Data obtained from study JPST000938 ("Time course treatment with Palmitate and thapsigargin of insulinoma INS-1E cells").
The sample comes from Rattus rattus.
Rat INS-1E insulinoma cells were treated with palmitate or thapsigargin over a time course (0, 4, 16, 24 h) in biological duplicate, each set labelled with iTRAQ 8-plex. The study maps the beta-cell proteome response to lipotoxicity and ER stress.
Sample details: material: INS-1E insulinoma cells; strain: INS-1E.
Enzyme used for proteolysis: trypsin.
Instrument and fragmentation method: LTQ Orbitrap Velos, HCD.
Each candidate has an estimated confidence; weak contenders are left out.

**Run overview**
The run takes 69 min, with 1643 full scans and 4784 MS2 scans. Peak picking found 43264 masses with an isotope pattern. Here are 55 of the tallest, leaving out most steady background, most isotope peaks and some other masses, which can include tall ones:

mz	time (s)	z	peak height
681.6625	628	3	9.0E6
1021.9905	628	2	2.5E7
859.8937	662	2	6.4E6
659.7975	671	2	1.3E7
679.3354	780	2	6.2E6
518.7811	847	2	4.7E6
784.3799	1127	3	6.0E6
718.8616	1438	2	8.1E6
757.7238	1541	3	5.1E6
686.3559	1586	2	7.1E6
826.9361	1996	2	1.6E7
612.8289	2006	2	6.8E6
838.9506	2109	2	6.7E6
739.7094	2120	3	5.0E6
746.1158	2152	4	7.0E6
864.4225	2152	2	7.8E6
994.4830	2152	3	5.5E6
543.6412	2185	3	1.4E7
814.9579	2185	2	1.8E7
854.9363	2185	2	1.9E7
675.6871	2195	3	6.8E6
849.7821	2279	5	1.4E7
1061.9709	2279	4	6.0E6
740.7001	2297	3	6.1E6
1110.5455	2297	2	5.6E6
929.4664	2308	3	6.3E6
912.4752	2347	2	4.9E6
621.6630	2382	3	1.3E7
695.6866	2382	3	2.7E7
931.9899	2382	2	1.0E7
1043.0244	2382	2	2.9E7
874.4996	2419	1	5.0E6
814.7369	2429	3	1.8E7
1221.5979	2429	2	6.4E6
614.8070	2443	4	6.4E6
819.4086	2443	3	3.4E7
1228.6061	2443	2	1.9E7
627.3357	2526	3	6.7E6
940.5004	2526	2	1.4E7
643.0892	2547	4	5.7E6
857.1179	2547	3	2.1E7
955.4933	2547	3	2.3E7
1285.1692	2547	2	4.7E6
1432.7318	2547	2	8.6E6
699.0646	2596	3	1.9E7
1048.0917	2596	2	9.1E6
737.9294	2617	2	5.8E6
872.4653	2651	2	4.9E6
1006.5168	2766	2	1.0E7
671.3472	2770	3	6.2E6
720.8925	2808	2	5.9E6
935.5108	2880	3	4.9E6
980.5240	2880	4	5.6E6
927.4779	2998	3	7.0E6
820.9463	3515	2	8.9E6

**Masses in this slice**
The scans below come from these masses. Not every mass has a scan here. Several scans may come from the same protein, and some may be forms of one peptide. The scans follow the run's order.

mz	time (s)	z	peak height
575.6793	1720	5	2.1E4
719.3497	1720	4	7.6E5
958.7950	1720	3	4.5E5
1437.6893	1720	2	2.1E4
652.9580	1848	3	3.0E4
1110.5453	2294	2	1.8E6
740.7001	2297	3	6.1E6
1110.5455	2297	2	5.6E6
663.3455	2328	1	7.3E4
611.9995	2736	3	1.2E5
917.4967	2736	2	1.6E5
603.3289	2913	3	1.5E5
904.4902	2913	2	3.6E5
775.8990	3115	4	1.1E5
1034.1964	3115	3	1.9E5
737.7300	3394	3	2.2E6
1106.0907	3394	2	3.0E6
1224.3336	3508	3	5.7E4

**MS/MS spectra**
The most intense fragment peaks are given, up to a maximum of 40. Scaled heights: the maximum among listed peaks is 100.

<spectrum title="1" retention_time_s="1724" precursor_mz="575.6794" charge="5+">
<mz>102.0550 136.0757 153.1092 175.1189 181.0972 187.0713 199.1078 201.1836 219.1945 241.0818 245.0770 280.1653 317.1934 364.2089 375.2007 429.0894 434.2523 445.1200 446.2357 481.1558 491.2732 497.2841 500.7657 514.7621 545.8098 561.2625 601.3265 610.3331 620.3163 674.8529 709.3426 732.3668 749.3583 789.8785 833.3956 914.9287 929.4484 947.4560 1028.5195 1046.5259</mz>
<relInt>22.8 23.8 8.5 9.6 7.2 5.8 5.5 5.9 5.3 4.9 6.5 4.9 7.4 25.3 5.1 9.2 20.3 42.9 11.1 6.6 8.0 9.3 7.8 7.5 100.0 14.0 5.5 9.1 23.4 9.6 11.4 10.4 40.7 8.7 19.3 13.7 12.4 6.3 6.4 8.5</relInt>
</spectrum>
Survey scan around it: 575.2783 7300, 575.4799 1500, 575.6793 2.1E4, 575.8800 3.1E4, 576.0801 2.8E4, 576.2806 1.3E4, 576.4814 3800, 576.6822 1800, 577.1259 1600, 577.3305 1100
Best hit: (+304.21)-EGEEPTVYSDDEEPK(+304.21)DEAAR
Conf.: almost certain
Competing matches: n/a
Source protein: Membrane-associated progesterone receptor component 1 (Pgrmc1, P70580, Rattus norvegicus)
Explained peaks: 102.06 is imm. E, 136.08 is imm. Y, 175.12 is y1, 181.10 is internal PT-H2O, 187.07 is internal GE, 199.11 is internal PT, 245.08 is internal DE, 317.19 is y3, 364.21 is y7+++, 434.25 is b1, 446.24 is y4, 481.16 is internal YSDD, 491.27 is b2, 497.28 is y6++, 545.81 is y7++, 561.26 is y5, 601.33 is y8-H2O++, 610.33 is y8++, 620.32 is b3, 674.85 is y9++, 709.34 is y16+++, 732.37 is y10++, 749.36 is b4, 789.88 is y11++, 833.40 is y12++, 914.93 is y13++, 929.45 is b6-H2O, 947.46 is b6, 1028.52 is b7-H2O, 1046.53 is b7

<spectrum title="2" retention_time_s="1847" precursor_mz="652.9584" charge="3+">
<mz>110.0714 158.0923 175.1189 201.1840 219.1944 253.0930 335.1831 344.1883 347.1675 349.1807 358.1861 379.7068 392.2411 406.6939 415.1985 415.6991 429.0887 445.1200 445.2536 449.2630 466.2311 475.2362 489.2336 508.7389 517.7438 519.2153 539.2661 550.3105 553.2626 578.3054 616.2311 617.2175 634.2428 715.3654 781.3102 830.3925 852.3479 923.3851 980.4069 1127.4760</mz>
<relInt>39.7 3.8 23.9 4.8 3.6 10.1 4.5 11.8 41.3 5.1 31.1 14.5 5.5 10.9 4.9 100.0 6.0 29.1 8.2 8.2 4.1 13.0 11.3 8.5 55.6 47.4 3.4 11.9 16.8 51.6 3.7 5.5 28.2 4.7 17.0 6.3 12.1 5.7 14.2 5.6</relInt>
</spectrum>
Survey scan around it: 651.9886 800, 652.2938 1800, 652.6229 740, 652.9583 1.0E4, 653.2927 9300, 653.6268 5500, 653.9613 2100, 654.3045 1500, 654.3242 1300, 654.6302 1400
Best hit: (+304.21)-SGEHDFGAAFDGDGDR
Conf.: almost certain
Competing matches: n/a
Source protein: Phosphoglucomutase-1 (Pgm1, P38652, Rattus norvegicus)
Explained peaks: 110.07 is imm. H, 158.09 is y1-NH3, 175.12 is y1, 253.09 is internal HD, 347.17 is y3, 349.18 is b4-H2O++, 358.19 is b4++, 392.24 is b1, 406.69 is b5-H2O++, 415.70 is b5++, 449.26 is b2, 489.23 is b6++, 508.74 is b7-H2O++, 517.74 is b7++, 519.22 is y5, 550.31 is a3, 553.26 is b8++, 578.31 is b3, 616.23 is y6-H2O, 617.22 is y6-NH3, 634.24 is y6, 715.37 is b4, 781.31 is y7, 830.39 is b5, 852.35 is y8, 923.39 is y9, 980.41 is y10, 1127.48 is y11

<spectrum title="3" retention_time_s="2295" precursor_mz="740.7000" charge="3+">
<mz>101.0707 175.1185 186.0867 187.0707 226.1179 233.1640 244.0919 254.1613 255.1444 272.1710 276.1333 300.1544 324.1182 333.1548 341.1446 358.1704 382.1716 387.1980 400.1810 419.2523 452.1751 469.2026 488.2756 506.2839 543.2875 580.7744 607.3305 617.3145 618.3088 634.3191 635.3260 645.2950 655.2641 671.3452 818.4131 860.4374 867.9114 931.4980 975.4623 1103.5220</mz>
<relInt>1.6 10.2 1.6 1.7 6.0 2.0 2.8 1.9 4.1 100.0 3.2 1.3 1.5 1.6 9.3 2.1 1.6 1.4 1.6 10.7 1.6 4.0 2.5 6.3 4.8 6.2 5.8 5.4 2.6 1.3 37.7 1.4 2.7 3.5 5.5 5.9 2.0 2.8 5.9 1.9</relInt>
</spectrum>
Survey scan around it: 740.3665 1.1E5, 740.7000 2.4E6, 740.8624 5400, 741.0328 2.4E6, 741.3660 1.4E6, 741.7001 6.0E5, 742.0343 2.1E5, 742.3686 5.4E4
Best hit: (+304.21)-NSEPQDQGELFQGVDPR
Conf.: almost certain
Competing matches: n/a
Source protein: Neurosecretory protein VGF (Vgf, P20156, Rattus norvegicus)
Explained peaks: 101.07 is imm. Q, 175.12 is y1, 186.09 is internal QG, 187.07 is internal GE, 226.12 is internal PQ, 244.09 is internal QD, 254.16 is y2-H2O, 255.14 is y2-NH3, 272.17 is y2, 276.13 is internal FQ, 300.15 is internal GEL, 333.15 is internal FQG, 341.14 is internal PQD, 387.20 is y3, 400.18 is internal QGVD, 419.25 is b1, 469.20 is internal PQDQ, 488.28 is b2-H2O, 506.28 is b2, 543.29 is y5, 607.33 is a3, 617.31 is b3-H2O, 618.31 is b3-H2O iso1, 635.33 is b3, 655.26 is internal PQDQGE, 671.35 is y6, 818.41 is y7, 860.44 is b5, 931.50 is y8, 975.46 is b6, 1103.52 is b7

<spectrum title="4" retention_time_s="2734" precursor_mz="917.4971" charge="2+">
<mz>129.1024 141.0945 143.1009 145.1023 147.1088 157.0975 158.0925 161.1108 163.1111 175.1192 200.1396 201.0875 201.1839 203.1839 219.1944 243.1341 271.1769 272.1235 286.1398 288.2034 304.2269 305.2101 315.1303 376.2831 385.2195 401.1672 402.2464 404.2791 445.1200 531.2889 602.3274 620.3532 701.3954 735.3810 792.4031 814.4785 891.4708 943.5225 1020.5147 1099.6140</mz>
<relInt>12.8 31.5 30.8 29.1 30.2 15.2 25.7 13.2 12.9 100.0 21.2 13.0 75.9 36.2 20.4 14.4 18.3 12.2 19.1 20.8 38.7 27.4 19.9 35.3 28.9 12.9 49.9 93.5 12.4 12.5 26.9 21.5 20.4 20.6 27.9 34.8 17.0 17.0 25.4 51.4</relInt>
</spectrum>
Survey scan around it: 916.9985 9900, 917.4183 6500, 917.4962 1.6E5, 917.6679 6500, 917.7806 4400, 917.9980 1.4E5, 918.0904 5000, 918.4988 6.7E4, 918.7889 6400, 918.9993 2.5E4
Best hit: (+304.21)-VTDDGVELVAENLR
Conf.: almost certain
Competing matches: n/a
Source protein: F-box/LRR-repeat protein 16 (Fbxl16, Q5MJ12, Rattus norvegicus)
Explained peaks: 129.10 is internal GV-CO, 157.10 is internal GV, 158.09 is y1-NH3, 175.12 is y1, 201.09 is internal AE, 243.13 is internal EL, 271.18 is y2-NH3, 272.12 is internal DGV, 286.14 is internal GVE, 288.20 is y2, 305.21 is whole tag, 315.13 is internal AEN, 376.28 is a1, 385.22 is y3-NH3, 401.17 is internal DGVE, 402.25 is y3, 404.28 is b1, 531.29 is y4, 602.33 is y5, 620.35 is b3, 701.40 is y6, 735.38 is b4, 792.40 is b5, 814.48 is y7, 891.47 is b6, 943.52 is y8, 1020.51 is b7, 1099.61 is y10

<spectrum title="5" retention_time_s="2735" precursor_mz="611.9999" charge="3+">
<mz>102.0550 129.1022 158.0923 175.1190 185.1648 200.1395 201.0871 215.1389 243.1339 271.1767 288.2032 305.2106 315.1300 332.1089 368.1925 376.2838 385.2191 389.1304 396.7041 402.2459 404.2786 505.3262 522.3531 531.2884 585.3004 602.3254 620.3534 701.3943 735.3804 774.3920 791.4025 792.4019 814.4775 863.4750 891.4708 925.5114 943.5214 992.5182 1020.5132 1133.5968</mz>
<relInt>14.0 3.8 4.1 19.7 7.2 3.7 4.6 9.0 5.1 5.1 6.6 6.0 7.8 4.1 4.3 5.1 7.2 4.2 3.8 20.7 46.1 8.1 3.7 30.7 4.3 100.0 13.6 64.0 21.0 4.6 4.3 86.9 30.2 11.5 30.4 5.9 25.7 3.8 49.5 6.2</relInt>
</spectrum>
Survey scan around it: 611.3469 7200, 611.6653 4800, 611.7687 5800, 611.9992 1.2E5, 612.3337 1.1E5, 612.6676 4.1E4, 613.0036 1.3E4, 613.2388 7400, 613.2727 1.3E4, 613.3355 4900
Same neutral mass as scan 4, at another charge and at about the same time. Recurring here: that scan's y1, y2, y3, y4, y5, y6, y7 and y8.
Best hit: (+304.21)-VTDDGVELVAENLR
Conf.: almost certain
Competing matches: n/a
Source protein: F-box/LRR-repeat protein 16 (Fbxl16, Q5MJ12, Rattus norvegicus)
Explained peaks: 102.06 is imm. E, 158.09 is y1-NH3, 175.12 is y1, 201.09 is internal AE, 215.14 is internal EL-CO, 243.13 is internal EL, 271.18 is y2-NH3, 288.20 is y2, 305.21 is whole tag, 315.13 is internal AEN, 332.11 is internal TDD, 376.28 is a1, 385.22 is y3-NH3, 389.13 is internal TDDG, 402.25 is y3, 404.28 is b1, 505.33 is b2, 531.29 is y4, 585.30 is y5-NH3, 602.33 is y5, 620.35 is b3, 701.39 is y6, 735.38 is b4, 774.39 is b5-H2O, 792.40 is b5, 814.48 is y7, 863.48 is a6, 891.47 is b6, 925.51 is y8-H2O, 943.52 is y8, 992.52 is a7, 1020.51 is b7, 1133.60 is b8

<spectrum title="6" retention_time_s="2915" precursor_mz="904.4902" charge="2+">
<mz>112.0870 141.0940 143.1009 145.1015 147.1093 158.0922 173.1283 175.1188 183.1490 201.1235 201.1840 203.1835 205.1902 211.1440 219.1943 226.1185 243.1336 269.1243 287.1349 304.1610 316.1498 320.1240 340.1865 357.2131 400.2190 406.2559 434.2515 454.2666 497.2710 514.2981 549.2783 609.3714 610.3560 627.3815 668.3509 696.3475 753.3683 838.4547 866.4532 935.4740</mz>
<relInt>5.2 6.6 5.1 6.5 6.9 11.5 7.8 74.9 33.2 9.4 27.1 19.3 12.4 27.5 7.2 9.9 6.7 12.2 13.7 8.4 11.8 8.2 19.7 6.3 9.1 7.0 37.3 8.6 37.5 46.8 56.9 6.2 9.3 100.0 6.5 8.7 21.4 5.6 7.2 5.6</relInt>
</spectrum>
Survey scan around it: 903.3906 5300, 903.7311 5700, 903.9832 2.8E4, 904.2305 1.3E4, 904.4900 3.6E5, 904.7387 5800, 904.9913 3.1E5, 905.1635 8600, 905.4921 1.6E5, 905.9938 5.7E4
Best hit: (+304.21)-EDFGLSIDIPLER
Conf.: almost certain
Competing matches: n/a
Source protein: U6 small nuclear RNA (adenine-(43)-N(6))-methyltransferase (Mettl16, D3Z9M1, Rattus norvegicus)
Explained peaks: 112.09 is imm. R-NH3, 158.09 is y1-NH3, 173.13 is internal LS-CO, 175.12 is y1, 183.15 is internal IP-CO, 201.12 is internal LS, 211.14 is internal IP, 243.13 is internal LE, 287.13 is y2-NH3, 304.16 is y2, 316.15 is internal SID, 320.12 is internal DFG, 340.19 is internal PLE, 400.22 is y3-NH3, 406.26 is a1, 434.25 is b1, 497.27 is y4-NH3, 514.30 is y4, 549.28 is b2, 609.37 is y5-H2O, 610.36 is y5-NH3, 627.38 is y5, 668.35 is a3, 696.35 is b3, 753.37 is b4, 838.45 is y7-NH3, 866.45 is b5, 935.47 is b6-H2O

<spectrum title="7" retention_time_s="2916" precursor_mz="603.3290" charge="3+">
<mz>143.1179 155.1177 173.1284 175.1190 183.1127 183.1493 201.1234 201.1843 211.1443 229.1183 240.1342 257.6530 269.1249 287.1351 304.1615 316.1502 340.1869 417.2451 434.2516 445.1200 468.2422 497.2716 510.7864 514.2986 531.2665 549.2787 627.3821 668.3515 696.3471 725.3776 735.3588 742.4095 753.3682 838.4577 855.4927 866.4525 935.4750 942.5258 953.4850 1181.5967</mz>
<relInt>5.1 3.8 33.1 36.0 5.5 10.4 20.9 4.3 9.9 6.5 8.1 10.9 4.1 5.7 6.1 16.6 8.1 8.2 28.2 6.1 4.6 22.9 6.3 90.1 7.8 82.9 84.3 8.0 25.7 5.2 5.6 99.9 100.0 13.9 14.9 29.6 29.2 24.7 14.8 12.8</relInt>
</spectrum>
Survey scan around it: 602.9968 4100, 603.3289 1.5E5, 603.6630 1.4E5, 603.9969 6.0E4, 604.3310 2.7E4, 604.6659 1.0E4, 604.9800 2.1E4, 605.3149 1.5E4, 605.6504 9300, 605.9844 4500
The same neutral mass as scan 6, at another charge and at about the same time. The peaks in common include scan 6's b2, b3, b4, b5, y1, y2, y4 and y5.
Best hit: (+304.21)-EDFGLSIDIPLER
Conf.: almost certain
Competing matches: n/a
Source protein: U6 small nuclear RNA (adenine-(43)-N(6))-methyltransferase (Mettl16, D3Z9M1, Rattus norvegicus)
Explained peaks: 173.13 is internal LS-CO, 175.12 is y1, 183.11 is internal LS-H2O, 183.15 is internal IP-CO, 201.12 is internal LS, 211.14 is internal IP, 229.12 is internal ID, 257.65 is y4++, 287.14 is y2-NH3, 304.16 is y2, 316.15 is internal SID, 340.19 is internal PLE, 417.25 is y3, 434.25 is b1, 497.27 is y4-NH3, 514.30 is y4, 531.27 is b2-H2O, 549.28 is b2, 627.38 is y5, 668.35 is a3, 696.35 is b3, 725.38 is y6-NH3, 735.36 is b4-H2O, 742.41 is y6, 753.37 is b4, 838.46 is a5, 855.49 is y7, 866.45 is b5, 935.48 is b6-H2O, 942.53 is y8, 953.49 is b6, 1181.60 is b8

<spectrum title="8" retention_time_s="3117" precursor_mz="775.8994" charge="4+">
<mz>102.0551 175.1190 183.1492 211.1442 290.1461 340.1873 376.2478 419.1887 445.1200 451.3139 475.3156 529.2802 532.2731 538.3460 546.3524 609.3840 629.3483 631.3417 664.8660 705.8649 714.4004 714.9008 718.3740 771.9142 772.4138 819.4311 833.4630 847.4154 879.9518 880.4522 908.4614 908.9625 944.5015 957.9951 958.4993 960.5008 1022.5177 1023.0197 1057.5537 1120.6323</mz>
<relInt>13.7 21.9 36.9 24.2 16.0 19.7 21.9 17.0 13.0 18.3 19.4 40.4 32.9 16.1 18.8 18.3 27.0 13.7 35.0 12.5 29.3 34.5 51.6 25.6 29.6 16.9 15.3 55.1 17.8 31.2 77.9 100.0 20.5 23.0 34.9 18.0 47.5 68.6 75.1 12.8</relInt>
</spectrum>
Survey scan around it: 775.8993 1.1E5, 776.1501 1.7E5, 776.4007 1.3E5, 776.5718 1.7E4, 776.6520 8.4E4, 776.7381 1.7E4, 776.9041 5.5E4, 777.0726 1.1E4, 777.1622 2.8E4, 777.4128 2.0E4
Best hit: (+304.21)-AVAFADQLHAVDTDGVEPLESVLEDR
Conf.: almost certain
Competing matches: n/a
Source protein: Glutamyl-tRNA(Gln) amidotransferase subunit C, mitochondrial (Gatc, D3ZY68, Rattus norvegicus)
Explained peaks: 102.06 is imm. E, 175.12 is y1, 183.15 is internal PL-CO, 211.14 is internal PL, 290.15 is y2, 340.19 is internal EPL, 376.25 is b1, 419.19 is y3, 475.32 is b2, 529.28 is y9++, 532.27 is y4, 546.35 is b3, 629.35 is b9++, 631.34 is y5, 664.87 is b10++, 714.40 is b11++, 714.90 is b11++ iso1, 718.37 is y6, 771.91 is b12++, 772.41 is b12++ iso1, 847.42 is y7, 879.95 is b14++, 880.45 is b14++ iso1, 908.46 is b15++, 908.96 is b15++ iso1, 958.00 is b16++, 958.50 is b16++ iso1, 960.50 is y8, 1022.52 is b17++, 1023.02 is b17++ iso1, 1057.55 is y9, 1120.63 is b8

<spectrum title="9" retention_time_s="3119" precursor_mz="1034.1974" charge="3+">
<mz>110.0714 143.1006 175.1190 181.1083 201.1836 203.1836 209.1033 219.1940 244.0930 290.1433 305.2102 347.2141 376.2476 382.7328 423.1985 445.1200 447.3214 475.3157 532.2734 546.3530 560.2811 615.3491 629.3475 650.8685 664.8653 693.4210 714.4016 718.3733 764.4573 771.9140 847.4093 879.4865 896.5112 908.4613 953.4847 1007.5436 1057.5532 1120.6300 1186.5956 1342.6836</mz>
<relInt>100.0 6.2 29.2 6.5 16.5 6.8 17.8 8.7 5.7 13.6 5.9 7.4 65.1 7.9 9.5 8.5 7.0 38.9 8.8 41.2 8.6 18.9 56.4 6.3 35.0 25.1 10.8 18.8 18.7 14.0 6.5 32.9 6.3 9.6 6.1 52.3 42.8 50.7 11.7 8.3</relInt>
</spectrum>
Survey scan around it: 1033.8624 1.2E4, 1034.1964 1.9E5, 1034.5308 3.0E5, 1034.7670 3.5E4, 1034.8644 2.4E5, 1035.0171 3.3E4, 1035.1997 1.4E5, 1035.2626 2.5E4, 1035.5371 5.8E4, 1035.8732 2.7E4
The same neutral mass as scan 8, at another charge and at about the same time. Recurring here: scan 8's b12++, b15++, y1, y2, y4, y6, y7 and y9.
Best hit: (+304.21)-AVAFADQLHAVDTDGVEPLESVLEDR
Conf.: almost certain
Competing matches: n/a
Source protein: Glutamyl-tRNA(Gln) amidotransferase subunit C, mitochondrial (Gatc, D3ZY68, Rattus norvegicus)
Explained peaks: 110.07 is imm. H, 175.12 is y1, 181.11 is internal HA-CO, 209.10 is internal HA, 244.09 is internal DQ, 290.14 is y2, 305.21 is whole tag, 376.25 is b1, 423.20 is internal HAVD, 447.32 is a2, 475.32 is b2, 532.27 is y4, 546.35 is b3, 629.35 is b9++, 664.87 is b10++, 693.42 is b4, 714.40 is b11++, 718.37 is y6, 764.46 is b5, 771.91 is b12++, 847.41 is y7, 879.49 is b6, 908.46 is b15++, 1007.54 is b7, 1057.55 is y9, 1120.63 is b8, 1186.60 is y10, 1342.68 is y12

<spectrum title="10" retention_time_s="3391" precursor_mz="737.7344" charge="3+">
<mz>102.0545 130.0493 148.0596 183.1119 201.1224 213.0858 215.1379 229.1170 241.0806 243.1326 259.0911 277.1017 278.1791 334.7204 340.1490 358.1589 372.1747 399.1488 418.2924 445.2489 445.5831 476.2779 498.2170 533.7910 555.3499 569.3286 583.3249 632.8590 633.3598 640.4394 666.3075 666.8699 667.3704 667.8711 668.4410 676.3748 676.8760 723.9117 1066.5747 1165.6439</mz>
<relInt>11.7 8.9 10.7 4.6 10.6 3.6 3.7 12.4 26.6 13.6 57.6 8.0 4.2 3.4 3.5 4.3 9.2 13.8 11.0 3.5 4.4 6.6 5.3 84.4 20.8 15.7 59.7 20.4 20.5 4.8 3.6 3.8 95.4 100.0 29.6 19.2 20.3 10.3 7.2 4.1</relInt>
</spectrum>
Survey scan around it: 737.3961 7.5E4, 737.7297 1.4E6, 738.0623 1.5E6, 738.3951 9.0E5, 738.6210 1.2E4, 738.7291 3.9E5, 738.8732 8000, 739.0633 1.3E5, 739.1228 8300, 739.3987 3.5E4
Best hit: (+304.21)-LHLPADDVVSIIEEVEE
Conf.: highly likely
Competing matches: n/a
Source protein: Neurosecretory protein VGF (Vgf, P20156, Rattus norvegicus)
Explained peaks: 102.05 is imm. E, 130.05 is y1-H2O, 148.06 is y1, 183.11 is internal SI-H2O, 201.12 is internal SI, 215.14 is internal IE-CO, 229.12 is internal EV, 243.13 is internal IE, 259.09 is y2-H2O, 277.10 is y2, 278.18 is b2++, 334.72 is b3++, 358.16 is y3-H2O, 372.17 is internal IEE, 399.15 is internal PADD, 418.29 is b1, 476.28 is b6++, 498.22 is internal PADDV, 533.79 is b7++, 555.35 is b2, 583.32 is b8++, 632.86 is b9++, 633.36 is b9++ iso1, 640.44 is a3, 667.37 is b10-H2O++, 667.87 is b10-H2O++ iso1, 668.44 is b3, 676.37 is b10++, 676.88 is b10++ iso1, 723.91 is b11-H2O++, 1066.57 is b7, 1165.64 is b8

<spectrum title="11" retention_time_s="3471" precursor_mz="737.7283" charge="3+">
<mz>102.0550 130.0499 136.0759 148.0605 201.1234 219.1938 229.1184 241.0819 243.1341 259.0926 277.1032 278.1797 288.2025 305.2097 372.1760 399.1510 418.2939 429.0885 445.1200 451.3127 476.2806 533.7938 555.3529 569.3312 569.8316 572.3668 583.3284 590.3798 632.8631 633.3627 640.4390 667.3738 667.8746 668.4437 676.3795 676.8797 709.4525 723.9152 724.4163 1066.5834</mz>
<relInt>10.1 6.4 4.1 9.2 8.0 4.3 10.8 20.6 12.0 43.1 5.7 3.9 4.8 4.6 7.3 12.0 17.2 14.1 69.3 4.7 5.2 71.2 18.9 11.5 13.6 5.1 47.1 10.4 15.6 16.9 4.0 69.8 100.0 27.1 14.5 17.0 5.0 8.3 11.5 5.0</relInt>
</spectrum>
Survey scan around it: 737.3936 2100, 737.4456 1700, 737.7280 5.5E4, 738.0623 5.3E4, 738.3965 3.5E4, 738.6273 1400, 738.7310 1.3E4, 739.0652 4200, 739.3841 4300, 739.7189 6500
Same precursor as scan 10. Recurring here: that scan's b6++, b7, b7++, b8++, b9++, b10++, y1 and y2.
Best hit: (+304.21)-LHLPADDVVSIIEEVEE
Conf.: almost certain
Competing matches: n/a
Source protein: Neurosecretory protein VGF (Vgf, P20156, Rattus norvegicus)
Explained peaks: 102.06 is imm. E, 130.05 is y1-H2O, 148.06 is y1, 201.12 is internal SI, 229.12 is internal EV, 243.13 is internal IE, 259.09 is y2-H2O, 277.10 is y2, 278.18 is b2++, 305.21 is whole tag, 372.18 is internal IEE, 399.15 is internal PADD, 418.29 is b1, 476.28 is b6++, 533.79 is b7++, 555.35 is b2, 583.33 is b8++, 632.86 is b9++, 633.36 is b9++ iso1, 640.44 is a3, 667.37 is b10-H2O++, 667.87 is b10-H2O++ iso1, 668.44 is b3, 676.38 is b10++, 676.88 is b10++ iso1, 723.92 is b11-H2O++, 724.42 is b11-H2O++ iso1, 1066.58 is b7

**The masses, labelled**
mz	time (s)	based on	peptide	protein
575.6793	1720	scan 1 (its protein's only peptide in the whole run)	(+304.21)-EGEEPTVYSDDEEPK(+304.21)DEAAR	Pgrmc1 (rests on one peptide)
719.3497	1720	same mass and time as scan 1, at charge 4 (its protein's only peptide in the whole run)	(+304.21)-EGEEPTVYSDDEEPK(+304.21)DEAAR	Pgrmc1 (rests on one peptide)
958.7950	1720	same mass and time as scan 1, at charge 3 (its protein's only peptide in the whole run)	(+304.21)-EGEEPTVYSDDEEPK(+304.21)DEAAR	Pgrmc1 (rests on one peptide)
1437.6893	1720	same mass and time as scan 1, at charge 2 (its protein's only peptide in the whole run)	(+304.21)-EGEEPTVYSDDEEPK(+304.21)DEAAR	Pgrmc1 (rests on one peptide)
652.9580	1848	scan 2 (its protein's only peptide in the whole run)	(+304.21)-SGEHDFGAAFDGDGDR	Pgm1 (rests on one peptide)
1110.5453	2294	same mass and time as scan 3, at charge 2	(+304.21)-NSEPQDQGELFQGVDPR	Vgf
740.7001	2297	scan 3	(+304.21)-NSEPQDQGELFQGVDPR	Vgf
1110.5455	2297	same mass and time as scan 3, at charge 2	(+304.21)-NSEPQDQGELFQGVDPR	Vgf
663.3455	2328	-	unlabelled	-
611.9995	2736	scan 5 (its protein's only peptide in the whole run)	(+304.21)-VTDDGVELVAENLR	Fbxl16 (rests on one peptide)
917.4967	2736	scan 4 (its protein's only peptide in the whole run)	(+304.21)-VTDDGVELVAENLR	Fbxl16 (rests on one peptide)
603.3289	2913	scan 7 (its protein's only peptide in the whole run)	(+304.21)-EDFGLSIDIPLER	Mettl16 (rests on one peptide)
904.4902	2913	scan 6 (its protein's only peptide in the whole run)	(+304.21)-EDFGLSIDIPLER	Mettl16 (rests on one peptide)
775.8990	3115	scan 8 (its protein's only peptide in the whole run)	(+304.21)-AVAFADQLHAVDTDGVEPLESVLEDR	Gatc (rests on one peptide)
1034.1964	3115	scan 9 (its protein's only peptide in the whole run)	(+304.21)-AVAFADQLHAVDTDGVEPLESVLEDR	Gatc (rests on one peptide)
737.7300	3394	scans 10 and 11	(+304.21)-LHLPADDVVSIIEEVEE	Vgf
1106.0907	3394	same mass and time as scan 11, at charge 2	(+304.21)-LHLPADDVVSIIEEVEE	Vgf
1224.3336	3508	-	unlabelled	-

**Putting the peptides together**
- Scans 3, 10 and 11: 2 peptides of Neurosecretory protein VGF (Vgf, P20156, Rattus norvegicus). These scans cover residues 65-81 and 466-482 of its 617 residues.